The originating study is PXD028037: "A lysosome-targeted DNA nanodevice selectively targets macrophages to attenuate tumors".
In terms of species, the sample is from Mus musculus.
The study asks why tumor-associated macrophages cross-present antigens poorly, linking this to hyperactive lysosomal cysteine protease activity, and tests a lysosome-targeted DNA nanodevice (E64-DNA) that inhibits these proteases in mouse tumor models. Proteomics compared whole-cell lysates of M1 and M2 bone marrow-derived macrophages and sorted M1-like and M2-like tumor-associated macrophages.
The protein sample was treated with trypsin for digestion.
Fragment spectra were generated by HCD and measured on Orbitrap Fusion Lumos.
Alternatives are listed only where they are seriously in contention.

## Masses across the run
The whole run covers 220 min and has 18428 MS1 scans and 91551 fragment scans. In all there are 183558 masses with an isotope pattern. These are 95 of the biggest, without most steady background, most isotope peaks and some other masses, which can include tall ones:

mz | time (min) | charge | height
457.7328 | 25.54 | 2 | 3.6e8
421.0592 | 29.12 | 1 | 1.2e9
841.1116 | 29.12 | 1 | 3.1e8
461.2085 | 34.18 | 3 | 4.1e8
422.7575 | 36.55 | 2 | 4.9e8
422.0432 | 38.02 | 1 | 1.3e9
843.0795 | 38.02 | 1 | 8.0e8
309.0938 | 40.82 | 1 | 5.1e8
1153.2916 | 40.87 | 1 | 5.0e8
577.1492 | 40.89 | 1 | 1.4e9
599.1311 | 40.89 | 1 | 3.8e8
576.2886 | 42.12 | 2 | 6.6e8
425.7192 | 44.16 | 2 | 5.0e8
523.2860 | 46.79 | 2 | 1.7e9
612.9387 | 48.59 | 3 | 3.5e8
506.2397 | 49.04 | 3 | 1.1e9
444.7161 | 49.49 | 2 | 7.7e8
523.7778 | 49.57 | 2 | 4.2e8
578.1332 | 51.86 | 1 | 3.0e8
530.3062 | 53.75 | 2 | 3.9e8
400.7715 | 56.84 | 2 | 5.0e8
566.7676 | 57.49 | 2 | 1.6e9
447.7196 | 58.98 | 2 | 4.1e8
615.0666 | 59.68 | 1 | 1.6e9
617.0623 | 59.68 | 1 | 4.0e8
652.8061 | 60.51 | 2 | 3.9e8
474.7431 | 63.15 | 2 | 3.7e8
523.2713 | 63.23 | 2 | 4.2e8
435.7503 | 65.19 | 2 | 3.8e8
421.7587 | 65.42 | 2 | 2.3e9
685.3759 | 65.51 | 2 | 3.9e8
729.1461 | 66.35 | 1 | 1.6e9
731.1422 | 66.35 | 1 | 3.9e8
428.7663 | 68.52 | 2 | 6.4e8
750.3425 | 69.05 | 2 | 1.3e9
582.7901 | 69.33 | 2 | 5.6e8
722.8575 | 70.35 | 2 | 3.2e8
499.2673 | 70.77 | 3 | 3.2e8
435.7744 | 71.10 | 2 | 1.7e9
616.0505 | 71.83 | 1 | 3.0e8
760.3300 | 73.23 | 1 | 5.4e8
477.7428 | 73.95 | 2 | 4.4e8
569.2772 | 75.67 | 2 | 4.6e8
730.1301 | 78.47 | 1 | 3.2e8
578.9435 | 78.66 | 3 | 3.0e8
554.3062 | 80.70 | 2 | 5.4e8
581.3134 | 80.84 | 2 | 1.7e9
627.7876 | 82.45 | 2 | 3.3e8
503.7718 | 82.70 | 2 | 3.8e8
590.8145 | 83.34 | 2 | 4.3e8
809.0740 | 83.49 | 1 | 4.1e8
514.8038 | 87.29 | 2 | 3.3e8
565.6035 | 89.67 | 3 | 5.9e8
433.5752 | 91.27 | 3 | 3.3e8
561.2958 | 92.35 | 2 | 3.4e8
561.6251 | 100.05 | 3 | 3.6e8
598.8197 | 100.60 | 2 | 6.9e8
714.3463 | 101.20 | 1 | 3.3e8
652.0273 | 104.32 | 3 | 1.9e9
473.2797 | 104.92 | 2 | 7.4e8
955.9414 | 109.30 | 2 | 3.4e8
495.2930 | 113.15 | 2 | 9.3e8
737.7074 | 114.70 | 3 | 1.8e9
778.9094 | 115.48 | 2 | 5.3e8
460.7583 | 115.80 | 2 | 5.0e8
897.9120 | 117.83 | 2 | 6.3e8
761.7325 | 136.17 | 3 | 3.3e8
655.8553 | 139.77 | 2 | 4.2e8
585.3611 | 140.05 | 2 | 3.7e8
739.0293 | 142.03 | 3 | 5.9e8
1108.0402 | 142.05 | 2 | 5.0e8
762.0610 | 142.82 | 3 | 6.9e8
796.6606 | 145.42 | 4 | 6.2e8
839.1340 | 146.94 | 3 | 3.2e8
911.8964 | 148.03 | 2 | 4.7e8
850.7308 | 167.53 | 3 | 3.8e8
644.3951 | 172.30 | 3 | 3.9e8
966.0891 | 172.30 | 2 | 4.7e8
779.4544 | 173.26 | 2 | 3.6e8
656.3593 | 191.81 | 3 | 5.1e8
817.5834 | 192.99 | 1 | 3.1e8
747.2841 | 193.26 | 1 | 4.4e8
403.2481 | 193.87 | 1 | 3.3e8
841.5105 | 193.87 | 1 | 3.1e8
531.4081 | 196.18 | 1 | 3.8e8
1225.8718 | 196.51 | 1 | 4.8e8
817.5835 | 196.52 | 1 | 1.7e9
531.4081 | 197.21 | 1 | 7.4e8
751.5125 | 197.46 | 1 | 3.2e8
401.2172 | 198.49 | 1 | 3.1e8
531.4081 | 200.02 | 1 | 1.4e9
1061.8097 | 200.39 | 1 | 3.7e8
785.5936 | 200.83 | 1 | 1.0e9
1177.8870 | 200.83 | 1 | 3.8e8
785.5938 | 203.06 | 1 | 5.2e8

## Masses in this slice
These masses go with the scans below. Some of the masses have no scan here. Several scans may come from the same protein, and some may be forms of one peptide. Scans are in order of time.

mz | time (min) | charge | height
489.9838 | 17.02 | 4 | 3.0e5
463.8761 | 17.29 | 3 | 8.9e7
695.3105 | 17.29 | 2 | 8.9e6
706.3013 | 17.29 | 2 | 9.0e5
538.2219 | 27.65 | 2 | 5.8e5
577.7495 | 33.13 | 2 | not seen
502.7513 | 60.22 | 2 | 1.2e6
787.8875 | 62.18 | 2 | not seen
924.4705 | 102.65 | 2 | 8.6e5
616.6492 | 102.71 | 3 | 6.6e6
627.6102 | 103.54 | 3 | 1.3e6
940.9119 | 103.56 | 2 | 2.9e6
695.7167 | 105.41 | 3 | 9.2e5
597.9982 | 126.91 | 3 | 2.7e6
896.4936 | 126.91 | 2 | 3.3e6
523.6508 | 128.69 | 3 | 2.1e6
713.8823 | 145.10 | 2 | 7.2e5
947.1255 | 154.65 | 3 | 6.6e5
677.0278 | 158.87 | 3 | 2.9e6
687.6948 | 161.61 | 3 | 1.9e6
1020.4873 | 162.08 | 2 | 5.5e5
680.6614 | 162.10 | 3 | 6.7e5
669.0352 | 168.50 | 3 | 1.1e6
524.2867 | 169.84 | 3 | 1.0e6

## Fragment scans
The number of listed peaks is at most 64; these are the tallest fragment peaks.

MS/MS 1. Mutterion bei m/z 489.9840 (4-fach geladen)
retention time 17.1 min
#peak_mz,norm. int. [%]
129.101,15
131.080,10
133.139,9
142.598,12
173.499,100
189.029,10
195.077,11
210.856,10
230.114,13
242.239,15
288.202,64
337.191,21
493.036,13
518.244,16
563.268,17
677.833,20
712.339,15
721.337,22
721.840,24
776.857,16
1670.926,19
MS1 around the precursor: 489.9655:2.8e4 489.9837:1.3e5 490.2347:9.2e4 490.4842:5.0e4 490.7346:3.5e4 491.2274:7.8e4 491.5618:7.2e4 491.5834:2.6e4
Annotation: 288.202 (y2), 721.840 (y12^2+i), 721.337 (y12^2), 337.191 (y5^2), 677.833 (y11^2), 563.268 (y9^2), 776.857 (y13-NH3^2), 712.339 (y12-H2O^2), 230.114 (b2)
Suggested sequence: TQASQSTQAHEN[Deamidated]NRDIR
Posterior probability: 80%
Competing matches: TQASQSTQAHENN[Deamidated]RDIR - 5%
Localization is not certain.

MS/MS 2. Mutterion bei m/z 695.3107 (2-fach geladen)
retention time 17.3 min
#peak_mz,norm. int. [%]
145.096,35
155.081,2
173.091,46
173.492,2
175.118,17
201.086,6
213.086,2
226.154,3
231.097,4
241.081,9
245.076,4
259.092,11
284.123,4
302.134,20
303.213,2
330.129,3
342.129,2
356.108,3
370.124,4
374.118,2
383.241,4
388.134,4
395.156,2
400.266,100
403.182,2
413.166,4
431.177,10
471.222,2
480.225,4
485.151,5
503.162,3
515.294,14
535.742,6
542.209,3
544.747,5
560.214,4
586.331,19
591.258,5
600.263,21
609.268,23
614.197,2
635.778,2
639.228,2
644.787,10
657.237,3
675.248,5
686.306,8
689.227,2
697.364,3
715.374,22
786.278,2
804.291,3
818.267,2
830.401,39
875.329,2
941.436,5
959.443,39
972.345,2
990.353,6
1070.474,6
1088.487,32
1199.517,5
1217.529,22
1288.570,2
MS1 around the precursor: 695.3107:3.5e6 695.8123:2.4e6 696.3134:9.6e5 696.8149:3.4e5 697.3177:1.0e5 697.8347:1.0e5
Annotation: 400.266 (y3), 173.091 (b2), 830.401 (y7), 959.443 (y8), 145.096 (a2), 1088.487 (y9), 609.268 (y10^2), 1217.529 (y10), 715.374 (y6), 600.263 (y10-H2O^2), 302.134 (b3), 586.331 (y5), 175.118 (y1), 515.294 (y4), 259.092 (int EE), 644.787 (y11^2), 431.177 (b4), 241.081 (int EE-H2O), 686.306 (p-H2O^2), 535.742 (y9-H2O^2), 201.086 (int AE), 1070.474 (y9-H2O), 990.353 (b9), 1199.517 (y10-H2O), 544.747 (y9^2), 941.436 (y8-H2O), 675.248 (b6), 388.134 (int EEE), 284.123 (b3-H2O), 480.225 (y8^2), 370.124 (int EEE-H2O), 383.241 (y3-NH3), 413.166 (b4-H2O), 231.097 (int EE-CO), 245.076 (int ED), 657.237 (b6-H2O), 356.108 (int EED-H2O), 226.154 (int PK), 804.291 (b7), 697.364 (y6-H2O), 330.129 (int AEE), 503.162 (int EEED), 542.209 (b5-H2O), 374.118 (int EED), 213.086 (int DP), 972.345 (b9-H2O), 471.222 (y8-H2O^2), 403.182 (a4), 786.278 (b7-H2O), 303.213 (y2), 635.778 (y11-H2O^2), 875.329 (b8), 1288.570 (y11), 155.081 (b2-H2O)
Suggested sequence: TAEEEDEADPKR
Posterior probability: 99%

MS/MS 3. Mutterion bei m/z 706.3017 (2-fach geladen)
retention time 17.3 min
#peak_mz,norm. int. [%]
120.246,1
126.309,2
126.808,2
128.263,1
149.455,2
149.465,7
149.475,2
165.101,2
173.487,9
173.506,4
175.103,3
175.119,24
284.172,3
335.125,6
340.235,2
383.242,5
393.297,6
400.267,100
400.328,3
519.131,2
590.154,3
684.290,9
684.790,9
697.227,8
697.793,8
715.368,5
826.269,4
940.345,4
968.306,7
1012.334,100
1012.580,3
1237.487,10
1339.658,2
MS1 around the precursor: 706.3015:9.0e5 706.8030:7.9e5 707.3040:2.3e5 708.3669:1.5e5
Annotation: 400.267 (y3), 1012.334 (b9), 175.119 (y1), 1237.487 (b11), 697.793 (p-NH3^2), 697.227 (b6), 383.242 (y3-NH3), 715.368 (y6), 826.269 (b7)
Suggested sequence: TAEEEDEADPKR with a sodium ion in place of a proton (+21.982 Da); the site is not settled
Posterior probability: 25%

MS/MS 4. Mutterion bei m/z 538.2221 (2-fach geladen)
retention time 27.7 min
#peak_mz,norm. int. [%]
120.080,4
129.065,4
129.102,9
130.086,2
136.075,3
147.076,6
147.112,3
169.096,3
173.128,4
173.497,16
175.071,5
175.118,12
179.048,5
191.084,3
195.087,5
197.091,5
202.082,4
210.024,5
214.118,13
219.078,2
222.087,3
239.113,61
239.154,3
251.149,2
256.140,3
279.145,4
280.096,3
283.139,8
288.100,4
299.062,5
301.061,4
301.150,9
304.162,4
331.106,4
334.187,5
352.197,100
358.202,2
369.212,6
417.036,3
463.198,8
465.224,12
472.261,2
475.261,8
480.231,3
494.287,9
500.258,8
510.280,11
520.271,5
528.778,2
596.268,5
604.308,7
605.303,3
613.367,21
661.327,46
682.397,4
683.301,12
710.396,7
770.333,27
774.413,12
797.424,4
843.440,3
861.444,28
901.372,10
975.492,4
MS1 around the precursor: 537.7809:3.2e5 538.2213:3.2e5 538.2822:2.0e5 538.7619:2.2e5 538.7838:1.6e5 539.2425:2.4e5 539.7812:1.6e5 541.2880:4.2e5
Annotation: 770.333 (y6), 175.118 (y1), 683.301 (y5), 901.372 (y7), 147.076 (a2), 596.268 (y4), 175.071 (b2), 288.100 (b3-H2O), 304.162 (y2), 136.075 (imm Y)
Suggested sequence: SSMSSYEER
Posterior probability: 90%
Another precursor seems to contribute: VNSLGETAQR/2 at m/z 537.78, with 214.118 (b2), 301.150 (b3), 475.261 (y4), 604.308 (y5), 661.327 (y6), 774.413 (y7), 861.444 (y8), 975.492 (y9)

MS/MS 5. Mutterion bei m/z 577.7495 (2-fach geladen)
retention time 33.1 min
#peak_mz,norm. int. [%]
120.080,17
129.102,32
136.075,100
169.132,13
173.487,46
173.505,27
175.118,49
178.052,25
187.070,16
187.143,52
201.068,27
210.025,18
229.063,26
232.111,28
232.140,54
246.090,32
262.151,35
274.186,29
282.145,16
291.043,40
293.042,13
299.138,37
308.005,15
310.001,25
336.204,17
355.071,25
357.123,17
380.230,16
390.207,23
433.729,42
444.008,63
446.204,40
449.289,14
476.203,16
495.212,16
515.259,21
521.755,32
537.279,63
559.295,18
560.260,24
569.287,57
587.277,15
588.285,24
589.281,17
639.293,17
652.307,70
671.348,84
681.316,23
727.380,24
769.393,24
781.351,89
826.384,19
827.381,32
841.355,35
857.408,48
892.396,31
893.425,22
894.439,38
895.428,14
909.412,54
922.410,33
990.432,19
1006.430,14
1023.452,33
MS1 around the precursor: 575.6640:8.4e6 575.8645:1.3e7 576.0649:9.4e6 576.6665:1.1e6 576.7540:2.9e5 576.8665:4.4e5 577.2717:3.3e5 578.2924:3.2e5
Annotation: 781.351 (y6), 652.307 (y5), 537.279 (y4), 909.412 (y7), 175.118 (y1), 446.204 (y7-H2O^2), 262.151 (y2), 1023.452 (y8), 246.090 (b2), 892.396 (y7-NH3), 229.063 (b2-NH3), 390.207 (y3), 357.123 (b3-NH3), 120.080 (imm F), 1006.430 (y8-NH3)
Suggested sequence: MNQEDFQSR
Posterior probability: 99%

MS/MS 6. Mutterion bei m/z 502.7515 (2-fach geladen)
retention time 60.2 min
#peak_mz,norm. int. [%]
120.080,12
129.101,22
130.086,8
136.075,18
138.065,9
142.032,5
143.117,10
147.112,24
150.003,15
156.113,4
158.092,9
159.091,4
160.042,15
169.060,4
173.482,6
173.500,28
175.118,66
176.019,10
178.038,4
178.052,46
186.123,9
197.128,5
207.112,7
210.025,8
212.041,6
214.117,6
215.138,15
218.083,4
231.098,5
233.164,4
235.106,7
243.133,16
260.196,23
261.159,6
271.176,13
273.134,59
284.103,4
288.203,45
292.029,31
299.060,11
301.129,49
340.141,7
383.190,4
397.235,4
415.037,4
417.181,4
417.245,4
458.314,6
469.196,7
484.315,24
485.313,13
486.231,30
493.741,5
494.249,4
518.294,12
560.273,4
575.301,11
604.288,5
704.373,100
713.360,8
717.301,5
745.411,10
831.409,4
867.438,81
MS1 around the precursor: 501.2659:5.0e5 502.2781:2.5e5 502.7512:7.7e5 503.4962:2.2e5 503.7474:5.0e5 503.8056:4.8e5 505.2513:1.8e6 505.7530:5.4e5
Annotation: 704.373 (y5), 867.438 (y6), 175.118 (y1), 273.134 (a2), 301.129 (b2), 288.203 (y2), 136.075 (imm Y), 243.133 (int EL), 215.138 (int EL-CO), 271.176 (y2-NH3), 518.294 (y4), 158.092 (y1-NH3), 469.196 (b3-H2O), 493.741 (p-H2O^2), 717.301 (b5), 231.098 (int TE), 159.091 (imm W), 417.245 (y3)
Suggested sequence: HYWTELR
Posterior probability: 99%

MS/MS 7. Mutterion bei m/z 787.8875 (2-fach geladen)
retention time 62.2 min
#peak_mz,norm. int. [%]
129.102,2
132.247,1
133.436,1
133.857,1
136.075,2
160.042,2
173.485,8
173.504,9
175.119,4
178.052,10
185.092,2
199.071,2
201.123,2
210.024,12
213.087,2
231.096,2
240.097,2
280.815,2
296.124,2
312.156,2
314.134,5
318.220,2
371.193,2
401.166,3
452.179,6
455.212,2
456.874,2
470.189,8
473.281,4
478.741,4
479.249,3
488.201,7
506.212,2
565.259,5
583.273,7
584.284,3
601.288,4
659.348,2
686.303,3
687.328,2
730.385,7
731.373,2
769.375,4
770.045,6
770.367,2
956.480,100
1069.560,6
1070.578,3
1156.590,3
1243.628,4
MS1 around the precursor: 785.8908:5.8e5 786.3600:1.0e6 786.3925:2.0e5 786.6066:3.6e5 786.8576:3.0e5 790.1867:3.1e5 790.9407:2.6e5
Annotation: 956.480 (y9), 730.385 (y7), 488.201 (b5-H2O), 1069.560 (y10), 314.134 (b3-H2O), 473.281 (y4), 175.119 (y1), 601.288 (b6-H2O), 478.741 (y9^2), 1243.628 (y12), 1156.590 (y11), 401.166 (b4-H2O), 659.348 (y6), 201.123 (int SI), 506.212 (b5), 213.087 (b2-H2O), 231.096 (b2)
Suggested sequence: ETTSSIPEAGEGQIR
Posterior probability: 99%

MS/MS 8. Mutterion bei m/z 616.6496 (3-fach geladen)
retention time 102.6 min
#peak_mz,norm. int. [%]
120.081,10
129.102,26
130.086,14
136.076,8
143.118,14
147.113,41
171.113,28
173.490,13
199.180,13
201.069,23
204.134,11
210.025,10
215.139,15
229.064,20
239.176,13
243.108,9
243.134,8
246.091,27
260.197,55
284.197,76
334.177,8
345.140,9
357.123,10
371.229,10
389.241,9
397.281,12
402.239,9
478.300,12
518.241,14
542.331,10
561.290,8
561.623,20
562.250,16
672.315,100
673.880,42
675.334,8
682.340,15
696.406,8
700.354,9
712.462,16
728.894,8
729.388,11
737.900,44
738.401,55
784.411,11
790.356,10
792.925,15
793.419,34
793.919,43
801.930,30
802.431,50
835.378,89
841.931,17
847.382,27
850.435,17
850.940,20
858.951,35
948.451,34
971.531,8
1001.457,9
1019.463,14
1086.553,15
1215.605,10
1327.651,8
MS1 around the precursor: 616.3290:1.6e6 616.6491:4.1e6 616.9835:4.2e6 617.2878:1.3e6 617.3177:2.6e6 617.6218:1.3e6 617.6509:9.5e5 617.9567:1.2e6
Annotation: 260.197 (y2), 738.401 (y12^2+i), 802.431 (y13^2+i), 737.900 (y12^2), 793.919 (y13-NH3^2+i), 147.113 (y1), 858.951 (y14^2), 793.419 (y13-NH3^2), 801.930 (y13^2), 246.091 (b2), 129.102 (y1-H2O), 850.940 (y14-NH3^2+i), 229.064 (b2-NH3), 850.435 (y14-NH3^2), 712.462 (y6), 792.925 (y13-H2O^2), 130.086 (y1-NH3), 478.300 (y8^2), 729.388 (y12-NH3^2), 371.229 (y3-H2O), 357.123 (b3-NH3), 542.331 (y9^2), 120.081 (imm F), 389.241 (y3), 728.894 (y12-H2O^2)
Suggested sequence: MNQEDFQSRPILELK
Posterior probability: 99%

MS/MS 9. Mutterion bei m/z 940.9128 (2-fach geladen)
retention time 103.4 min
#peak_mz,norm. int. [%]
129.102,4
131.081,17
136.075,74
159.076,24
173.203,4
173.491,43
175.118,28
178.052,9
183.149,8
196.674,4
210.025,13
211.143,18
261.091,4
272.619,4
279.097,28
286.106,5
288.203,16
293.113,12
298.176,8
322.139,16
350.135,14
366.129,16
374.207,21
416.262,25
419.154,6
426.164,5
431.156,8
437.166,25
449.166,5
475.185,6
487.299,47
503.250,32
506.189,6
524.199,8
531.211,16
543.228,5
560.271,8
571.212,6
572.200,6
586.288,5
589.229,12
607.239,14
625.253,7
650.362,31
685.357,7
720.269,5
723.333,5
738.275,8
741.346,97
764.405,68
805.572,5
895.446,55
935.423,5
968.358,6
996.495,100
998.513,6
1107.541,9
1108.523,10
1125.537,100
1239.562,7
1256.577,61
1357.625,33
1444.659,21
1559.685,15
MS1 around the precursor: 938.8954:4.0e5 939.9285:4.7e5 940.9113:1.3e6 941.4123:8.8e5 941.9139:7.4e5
Annotation: 1125.537 (y9), 996.495 (y8), 136.075 (imm Y), 764.405 (y6), 1256.577 (y10), 895.446 (y7), 487.299 (y4), 1357.625 (y11), 650.362 (y5), 279.097 (int YD), 175.118 (y1), 437.166 (b4), 416.262 (y3), 159.076 (b2), 1444.659 (y12), 131.081 (a2), 366.129 (int YDS), 288.203 (y2), 322.139 (b3), 1559.685 (y13), 607.239 (b6-H2O), 350.135 (int AYD), 738.275 (b7-H2O), 524.199 (b5), 506.189 (b5-H2O), 419.154 (b4-H2O), 261.091 (int ME)
Suggested sequence: SAYDSTMETMNYAQIR
Posterior probability: 99%

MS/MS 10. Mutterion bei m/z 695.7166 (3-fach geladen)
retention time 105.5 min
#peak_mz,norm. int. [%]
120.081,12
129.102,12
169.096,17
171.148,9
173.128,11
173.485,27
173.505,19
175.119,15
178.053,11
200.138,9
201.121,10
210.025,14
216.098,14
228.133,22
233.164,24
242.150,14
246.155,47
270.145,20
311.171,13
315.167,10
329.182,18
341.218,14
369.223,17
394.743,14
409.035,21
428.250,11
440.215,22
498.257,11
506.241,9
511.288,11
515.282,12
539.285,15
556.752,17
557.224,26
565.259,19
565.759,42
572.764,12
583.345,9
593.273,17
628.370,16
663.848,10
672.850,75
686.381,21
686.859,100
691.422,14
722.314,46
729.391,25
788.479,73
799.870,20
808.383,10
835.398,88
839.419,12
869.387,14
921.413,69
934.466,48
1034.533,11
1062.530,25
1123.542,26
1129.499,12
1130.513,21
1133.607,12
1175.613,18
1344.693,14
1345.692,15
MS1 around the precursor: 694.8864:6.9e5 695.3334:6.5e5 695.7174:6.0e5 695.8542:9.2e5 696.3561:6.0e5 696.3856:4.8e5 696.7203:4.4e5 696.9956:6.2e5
Annotation: 672.850 (y13^2), 788.479 (y7), 557.224 (int PDSGAE), 729.391 (y14^2), 270.145 (b3-H2O), 369.223 (y3), 628.370 (b6), 175.119 (y1), 1345.692 (y13+i), 1344.693 (y13), 394.743 (y7^2), 691.422 (y6), 341.218 (int LNI), 216.098 (int SGA), 515.282 (b5), 173.128 (a2), 498.257 (b5-NH3), 428.250 (int SLNI), 663.848 (y13-H2O^2), 315.167 (int SLN), 201.121 (b2)
Suggested sequence: LSSLNIIPDSGAEPPPKPPR
Posterior probability: 90%

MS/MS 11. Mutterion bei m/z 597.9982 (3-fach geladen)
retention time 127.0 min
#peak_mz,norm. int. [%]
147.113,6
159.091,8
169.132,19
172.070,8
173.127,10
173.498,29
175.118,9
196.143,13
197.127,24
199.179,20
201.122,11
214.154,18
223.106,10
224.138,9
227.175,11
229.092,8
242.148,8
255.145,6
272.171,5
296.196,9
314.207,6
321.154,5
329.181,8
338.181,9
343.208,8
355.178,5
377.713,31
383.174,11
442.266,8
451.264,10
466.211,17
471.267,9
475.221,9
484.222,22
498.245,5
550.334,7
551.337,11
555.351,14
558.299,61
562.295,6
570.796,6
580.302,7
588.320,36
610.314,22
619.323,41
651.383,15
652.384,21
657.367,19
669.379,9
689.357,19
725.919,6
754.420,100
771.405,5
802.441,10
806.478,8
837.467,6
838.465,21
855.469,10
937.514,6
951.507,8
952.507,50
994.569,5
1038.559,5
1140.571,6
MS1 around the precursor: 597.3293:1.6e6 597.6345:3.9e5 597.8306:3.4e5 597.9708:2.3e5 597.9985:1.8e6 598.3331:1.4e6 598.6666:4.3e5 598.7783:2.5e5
Annotation: 754.420 (y7), 558.299 (y5), 619.323 (y12^2), 377.713 (y7^2), 197.127 (int PV), 610.314 (y12-H2O^2), 484.222 (int PPGMT), 199.179 (a2), 169.132 (int PV-CO), 657.367 (y6), 555.351 (b5), 227.175 (b2), 383.174 (int PPGM), 201.122 (int LS), 855.469 (y8), 173.127 (int LS-CO), 296.196 (b3-H2O), 175.118 (y1), 471.267 (y4), 806.478 (b8), 442.266 (int LSLQ), 329.181 (int SLQ), 343.208 (y3), 937.514 (b9), 837.467 (y8-H2O), 255.145 (y2-NH3), 1140.571 (y11), 314.207 (b3), 570.796 (y11^2), 272.171 (y2), 1038.559 (b10)
Suggested sequence: LLSLQPPGMTPVSQAPR
Posterior probability: 99%
Another precursor seems to contribute: QINWTVLYR/2 at m/z 596.83, with 242.148 (b2), 338.181 (y2), 451.264 (y3), 550.334 (y4), 651.383 (y5), 951.507 (y7)

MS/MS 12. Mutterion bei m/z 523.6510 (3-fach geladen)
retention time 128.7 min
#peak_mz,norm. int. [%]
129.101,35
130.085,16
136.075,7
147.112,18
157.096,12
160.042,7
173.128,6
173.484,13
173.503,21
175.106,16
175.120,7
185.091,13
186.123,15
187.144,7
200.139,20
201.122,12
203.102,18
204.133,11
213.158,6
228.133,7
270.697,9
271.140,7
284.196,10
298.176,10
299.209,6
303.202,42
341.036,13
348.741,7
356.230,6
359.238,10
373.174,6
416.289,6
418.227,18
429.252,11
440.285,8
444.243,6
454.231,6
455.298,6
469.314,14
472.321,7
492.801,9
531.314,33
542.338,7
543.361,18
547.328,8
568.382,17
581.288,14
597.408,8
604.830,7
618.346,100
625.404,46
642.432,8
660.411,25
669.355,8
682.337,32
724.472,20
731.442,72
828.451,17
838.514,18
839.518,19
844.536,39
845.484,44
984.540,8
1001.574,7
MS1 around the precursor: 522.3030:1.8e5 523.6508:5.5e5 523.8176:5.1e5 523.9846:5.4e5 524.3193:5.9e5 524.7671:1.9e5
Annotation: 618.346 (y6), 625.404 (b7), 845.484 (y8), 303.202 (y3), 129.101 (y1-H2O), 531.314 (y5), 200.139 (int NL-CO), 724.472 (b8), 839.518 (b9+i), 147.112 (y1), 418.227 (y4), 838.514 (b9), 568.382 (b6), 828.451 (y8-NH3), 130.085 (y1-NH3), 186.123 (b2), 469.314 (b5), 157.096 (int VG), 201.122 (int LS), 284.196 (int LGL), 597.408 (a7), 984.540 (y10-NH3), 271.140 (int GVN), 228.133 (int NL), 1001.574 (y10), 299.209 (b3), 356.230 (b4), 213.158 (int LV), 173.128 (int LS-CO), 373.174 (int SLDG)
Suggested sequence: GKLGLVGVNLSLDGVK
Posterior probability: 99%
Another precursor seems to contribute: TTLALMIVGK/2 at m/z 523.82, with 203.102 (b2), 204.133 (y2), 416.289 (y4), 547.328 (y5), 660.411 (y6), 844.536 (y8)

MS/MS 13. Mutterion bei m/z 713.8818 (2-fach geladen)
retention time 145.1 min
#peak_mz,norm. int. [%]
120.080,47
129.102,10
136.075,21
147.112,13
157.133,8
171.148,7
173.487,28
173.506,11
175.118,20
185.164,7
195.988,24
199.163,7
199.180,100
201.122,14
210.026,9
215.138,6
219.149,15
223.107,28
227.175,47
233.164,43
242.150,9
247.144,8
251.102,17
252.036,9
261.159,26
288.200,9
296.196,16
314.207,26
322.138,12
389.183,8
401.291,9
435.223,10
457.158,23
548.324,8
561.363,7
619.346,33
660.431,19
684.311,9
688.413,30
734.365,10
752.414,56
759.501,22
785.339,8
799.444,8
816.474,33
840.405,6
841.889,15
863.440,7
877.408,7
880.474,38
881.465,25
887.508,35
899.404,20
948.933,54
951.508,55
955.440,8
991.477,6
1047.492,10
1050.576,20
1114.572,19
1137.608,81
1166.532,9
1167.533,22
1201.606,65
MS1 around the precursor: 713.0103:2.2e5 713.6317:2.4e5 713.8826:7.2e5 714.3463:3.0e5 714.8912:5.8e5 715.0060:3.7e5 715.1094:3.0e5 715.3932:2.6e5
Annotation: -
Suggested sequence: unknown
A peptide near this m/z would explain some peaks: IISYAQGFM[Oxidation]LLR/2 at m/z 714.39, with 175.118 (y1), 227.175 (b2), 314.207 (b3), 548.324 (y4), 752.414 (y6), 880.474 (y7), 951.508 (y8), 1114.572 (y9), 1201.606 (y10)

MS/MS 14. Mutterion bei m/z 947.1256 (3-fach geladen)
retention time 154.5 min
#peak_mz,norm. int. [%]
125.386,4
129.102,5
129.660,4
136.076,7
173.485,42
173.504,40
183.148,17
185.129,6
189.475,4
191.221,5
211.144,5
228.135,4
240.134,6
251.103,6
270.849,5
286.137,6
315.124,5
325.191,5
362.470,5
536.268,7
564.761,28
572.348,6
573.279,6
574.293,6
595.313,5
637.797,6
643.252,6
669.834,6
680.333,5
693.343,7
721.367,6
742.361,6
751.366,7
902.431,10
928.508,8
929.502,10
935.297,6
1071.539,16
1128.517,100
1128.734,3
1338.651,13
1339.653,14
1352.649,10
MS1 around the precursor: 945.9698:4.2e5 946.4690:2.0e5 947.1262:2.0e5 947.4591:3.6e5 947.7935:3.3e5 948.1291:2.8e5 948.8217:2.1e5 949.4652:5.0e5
Annotation: 1128.517 (y9), 564.761 (y9^2), 183.148 (int PL-CO), 1339.653 (y11+i), 1338.651 (y11), 902.431 (y7), 751.366 (b13^2), 693.343 (b6-H2O), 136.076 (imm Y), 637.797 (b11^2), 742.361 (b13-H2O^2), 240.134 (b2-H2O), 669.834 (y11^2), 595.313 (y5), 211.144 (int PL), 228.135 (int VQ)
Suggested sequence: EKEPVQDYADVLNPLPEC[Carbamidomethyl]FYAVSR
Posterior probability: 60%

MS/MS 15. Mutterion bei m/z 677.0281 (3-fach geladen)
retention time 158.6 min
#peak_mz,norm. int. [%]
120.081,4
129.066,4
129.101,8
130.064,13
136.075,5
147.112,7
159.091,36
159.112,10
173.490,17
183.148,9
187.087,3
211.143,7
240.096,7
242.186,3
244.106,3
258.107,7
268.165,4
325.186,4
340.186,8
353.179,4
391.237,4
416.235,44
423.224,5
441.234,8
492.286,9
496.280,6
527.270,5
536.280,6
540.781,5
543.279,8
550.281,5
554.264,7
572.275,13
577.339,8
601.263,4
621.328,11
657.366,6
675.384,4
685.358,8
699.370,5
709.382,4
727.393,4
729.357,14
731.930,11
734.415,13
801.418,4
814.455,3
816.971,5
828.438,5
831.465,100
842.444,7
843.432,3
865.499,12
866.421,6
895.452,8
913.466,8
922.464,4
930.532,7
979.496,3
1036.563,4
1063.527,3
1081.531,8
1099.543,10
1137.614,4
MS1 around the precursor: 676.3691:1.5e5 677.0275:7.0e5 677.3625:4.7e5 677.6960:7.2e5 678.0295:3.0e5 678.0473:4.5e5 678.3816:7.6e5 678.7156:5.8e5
Annotation: 831.465 (y7), 416.235 (y7^2), 159.091 (imm W), 572.275 (int PLETM), 734.415 (y6), 621.328 (y5), 1099.543 (b9), 183.148 (int PL-CO), 492.286 (y4), 1081.531 (b9-H2O), 685.358 (int PLETMI), 913.466 (b8), 340.186 (int PLE), 895.452 (b8-H2O), 129.101 (y1-H2O), 441.234 (int PLET), 930.532 (y8), 211.143 (int PL), 147.112 (y1), 258.107 (b2), 240.096 (b2-H2O), 353.179 (b3-H2O), 391.237 (y3), 727.393 (b6), 709.382 (b6-H2O), 244.106 (int GW), 242.186 (y2-H2O)
Suggested sequence: EQIKLDEGWVPLETMIK
Posterior probability: 99%

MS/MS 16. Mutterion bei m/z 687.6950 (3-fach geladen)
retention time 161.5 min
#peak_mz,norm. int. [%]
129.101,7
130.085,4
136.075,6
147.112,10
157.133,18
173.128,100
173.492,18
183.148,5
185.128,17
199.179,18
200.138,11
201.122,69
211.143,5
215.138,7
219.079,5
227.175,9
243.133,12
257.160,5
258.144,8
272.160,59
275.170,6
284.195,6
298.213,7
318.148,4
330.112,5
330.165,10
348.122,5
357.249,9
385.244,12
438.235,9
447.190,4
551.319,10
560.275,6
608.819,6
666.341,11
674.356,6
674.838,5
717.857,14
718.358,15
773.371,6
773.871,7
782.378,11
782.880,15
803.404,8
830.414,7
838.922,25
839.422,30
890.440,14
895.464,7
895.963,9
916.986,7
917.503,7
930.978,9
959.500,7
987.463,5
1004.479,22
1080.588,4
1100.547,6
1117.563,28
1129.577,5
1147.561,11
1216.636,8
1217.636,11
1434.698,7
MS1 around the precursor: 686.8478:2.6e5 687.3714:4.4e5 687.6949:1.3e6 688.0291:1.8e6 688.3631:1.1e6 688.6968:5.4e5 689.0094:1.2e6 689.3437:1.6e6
Annotation: 173.128 (a2), 201.122 (b2), 272.160 (b3), 839.422 (y14^2+i), 1117.563 (y9), 838.922 (y14^2), 1004.479 (y8), 199.179 (int IL-CO), 157.133 (int LA-CO), 185.128 (int LA), 782.880 (y13^2+i), 718.358 (y12^2+i), 717.857 (y12^2), 890.440 (y7), 385.244 (b4), 243.133 (int LE), 782.378 (y13^2), 1217.636 (y10+i), 666.341 (y5), 330.165 (int LES), 147.112 (y1), 551.319 (y4), 438.235 (y3), 930.978 (y16^2), 895.963 (y15^2+i), 357.249 (a4), 227.175 (int IL), 258.144 (y2-NH3), 1216.636 (y10), 803.404 (y6), 129.101 (y1-H2O), 1434.698 (y12), 773.871 (y13-NH3^2), 298.213 (int LAI), 830.414 (y14-NH3^2), 215.138 (int LE-CO), 895.464 (y15^2), 773.371 (y13-H2O^2), 136.075 (imm Y), 1100.547 (y9-NH3), 608.819 (y10^2), 275.170 (y2), 987.463 (y8-NH3), 348.122 (int ESM), 330.112 (int ESM-H2O), 219.079 (int SM), 257.160 (y2-H2O), 447.190 (int ESMV), 318.148 (int SMV), 130.085 (y1-NH3)
Suggested sequence: SLAILESMVLNSHDLYQK
Posterior probability: 99%

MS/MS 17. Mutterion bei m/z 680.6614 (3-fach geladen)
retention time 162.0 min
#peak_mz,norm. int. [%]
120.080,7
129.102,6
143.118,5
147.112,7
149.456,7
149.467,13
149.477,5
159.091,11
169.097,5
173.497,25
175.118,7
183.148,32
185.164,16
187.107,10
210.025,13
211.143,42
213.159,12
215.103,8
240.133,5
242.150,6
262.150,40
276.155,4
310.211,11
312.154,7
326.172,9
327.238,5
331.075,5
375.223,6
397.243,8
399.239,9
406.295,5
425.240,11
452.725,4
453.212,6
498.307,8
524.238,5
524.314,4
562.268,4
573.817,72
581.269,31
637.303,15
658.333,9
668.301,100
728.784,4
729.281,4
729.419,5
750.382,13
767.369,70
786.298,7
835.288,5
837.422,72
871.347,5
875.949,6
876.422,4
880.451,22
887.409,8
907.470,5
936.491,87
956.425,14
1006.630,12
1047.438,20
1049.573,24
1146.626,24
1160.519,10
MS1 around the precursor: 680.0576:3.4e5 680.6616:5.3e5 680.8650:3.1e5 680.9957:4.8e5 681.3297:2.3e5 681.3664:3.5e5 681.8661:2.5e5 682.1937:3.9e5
Annotation: 668.301 (y6), 767.369 (y7), 262.150 (y2), 581.269 (y5), 880.451 (y8), 1047.438 (b9), 185.164 (a2), 213.159 (b2), 159.091 (imm W), 1160.519 (b10), 658.333 (b5), 399.239 (b3), 887.409 (b8), 498.307 (b4), 120.080 (imm F), 175.118 (y1), 524.238 (y4)
Suggested sequence: IVWVC[Carbamidomethyl]DGGC[Carbamidomethyl]LLVSGFDSR
Posterior probability: 99%

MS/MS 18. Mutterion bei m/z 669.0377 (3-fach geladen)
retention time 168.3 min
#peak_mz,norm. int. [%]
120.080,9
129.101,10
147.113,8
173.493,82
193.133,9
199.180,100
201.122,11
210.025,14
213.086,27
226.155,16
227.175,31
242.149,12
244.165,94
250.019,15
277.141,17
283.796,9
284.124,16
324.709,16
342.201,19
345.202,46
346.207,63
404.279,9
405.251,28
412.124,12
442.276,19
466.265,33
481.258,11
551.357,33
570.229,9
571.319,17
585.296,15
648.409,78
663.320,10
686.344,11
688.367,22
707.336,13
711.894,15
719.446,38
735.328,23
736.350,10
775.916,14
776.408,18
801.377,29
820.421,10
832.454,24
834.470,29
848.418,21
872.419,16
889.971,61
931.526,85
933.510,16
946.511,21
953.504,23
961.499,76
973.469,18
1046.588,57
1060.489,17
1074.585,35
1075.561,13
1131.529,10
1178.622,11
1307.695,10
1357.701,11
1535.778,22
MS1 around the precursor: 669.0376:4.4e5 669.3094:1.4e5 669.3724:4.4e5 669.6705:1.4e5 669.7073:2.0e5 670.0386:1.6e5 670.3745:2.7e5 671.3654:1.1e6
Annotation: 199.180 (a2), 244.165 (y2), 931.526 (y9), 648.409 (y6), 961.499 (b8), 889.971 (y16^2), 1046.588 (a9), 719.446 (y7), 1074.585 (b9), 466.265 (y9^2), 551.357 (y5), 227.175 (b2), 834.470 (y8), 405.251 (int PPPI), 213.086 (int PD), 832.454 (y15^2), 946.511 (y17^2), 342.201 (b3), 226.155 (y2-H2O), 324.709 (y6^2), 284.124 (int PDA), 775.916 (y14^2), 242.149 (int IQ), 1357.701 (b12), 129.101 (y1-H2O), 147.113 (y1)
Suggested sequence: LLDLENIQIPDAPPPIPK and a sodium ion in place of a proton (+21.982 Da), position not fixed by the fragments
Posterior probability: 90%

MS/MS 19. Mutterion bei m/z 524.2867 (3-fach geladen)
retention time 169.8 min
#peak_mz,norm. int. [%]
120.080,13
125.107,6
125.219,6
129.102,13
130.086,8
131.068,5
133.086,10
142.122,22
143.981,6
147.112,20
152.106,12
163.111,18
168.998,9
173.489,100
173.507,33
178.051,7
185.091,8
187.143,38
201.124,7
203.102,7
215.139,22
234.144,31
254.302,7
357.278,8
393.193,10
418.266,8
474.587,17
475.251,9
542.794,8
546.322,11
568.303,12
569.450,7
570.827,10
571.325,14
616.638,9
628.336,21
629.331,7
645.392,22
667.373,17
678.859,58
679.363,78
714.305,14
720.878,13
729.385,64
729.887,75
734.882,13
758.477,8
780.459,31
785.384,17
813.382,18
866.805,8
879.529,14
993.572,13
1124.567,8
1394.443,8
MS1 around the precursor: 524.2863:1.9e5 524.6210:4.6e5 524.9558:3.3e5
Annotation: -
Suggested sequence: none found

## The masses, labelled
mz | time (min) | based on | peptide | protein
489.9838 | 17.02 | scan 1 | TQASQSTQAHEN[Deamidated]NRDIR (site uncertain) | Coro7
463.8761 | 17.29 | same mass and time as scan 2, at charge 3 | TAEEEDEADPKR | Ptms
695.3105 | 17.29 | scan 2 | TAEEEDEADPKR | Ptms
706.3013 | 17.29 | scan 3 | TAEEEDEADPKR and a sodium ion in place of a proton (+21.982 Da), position not fixed by the fragments (only a guess) | Ptms, if the peptide is right
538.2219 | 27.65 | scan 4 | SSMSSYEER | Fez2
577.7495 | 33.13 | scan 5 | MNQEDFQSR | Elmo1
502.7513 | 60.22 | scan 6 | HYWTELR | Stap1
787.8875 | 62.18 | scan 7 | ETTSSIPEAGEGQIR | Isca2
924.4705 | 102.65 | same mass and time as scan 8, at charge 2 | MNQEDFQSRPILELK | Elmo1
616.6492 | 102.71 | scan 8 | MNQEDFQSRPILELK | Elmo1
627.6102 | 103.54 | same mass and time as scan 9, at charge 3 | SAYDSTMETMNYAQIR | Acly
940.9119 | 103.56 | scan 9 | SAYDSTMETMNYAQIR | Acly
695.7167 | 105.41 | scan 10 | LSSLNIIPDSGAEPPPKPPR | Mical1
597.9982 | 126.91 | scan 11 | LLSLQPPGMTPVSQAPR | Coro7
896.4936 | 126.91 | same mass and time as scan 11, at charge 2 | LLSLQPPGMTPVSQAPR | Coro7
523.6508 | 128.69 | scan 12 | GKLGLVGVNLSLDGVK | Acly
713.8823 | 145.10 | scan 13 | no label | -
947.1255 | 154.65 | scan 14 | EKEPVQDYADVLNPLPEC[Carbamidomethyl]FYAVSR (uncertain) | Stap1, if the peptide is right
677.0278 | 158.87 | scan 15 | EQIKLDEGWVPLETMIK | Ssb
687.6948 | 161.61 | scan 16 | SLAILESMVLNSHDLYQK | Elmo1
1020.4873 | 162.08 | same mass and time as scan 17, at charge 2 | IVWVC[Carbamidomethyl]DGGC[Carbamidomethyl]LLVSGFDSR | Coro7
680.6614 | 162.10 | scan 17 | IVWVC[Carbamidomethyl]DGGC[Carbamidomethyl]LLVSGFDSR | Coro7
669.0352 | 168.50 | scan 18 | LLDLENIQIPDAPPPIPK, carrying a sodium ion in place of a proton (+21.982 Da) at an undetermined site | Elmo1
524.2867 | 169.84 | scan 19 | no label | -

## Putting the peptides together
- Scans 1, 11 and 17: 3 peptides of Coronin-7 (Coro7, Q9D2V7). These scans cover residues 201-217, 684-701 and 851-867 of its 922 residues.
- Scans 5, 8, 16 and 18: 4 peptides of Engulfment and cell motility protein 1 (Elmo1, Q8BPU7). These scans cover residues 201-218, 523-537 and 698-715 of its 727 residues.
- Scans 9 and 12: 2 peptides of ATP-citrate synthase (Acly, Q91V92). These scans cover residues 67-82 and 567-582 of its 1091 residues.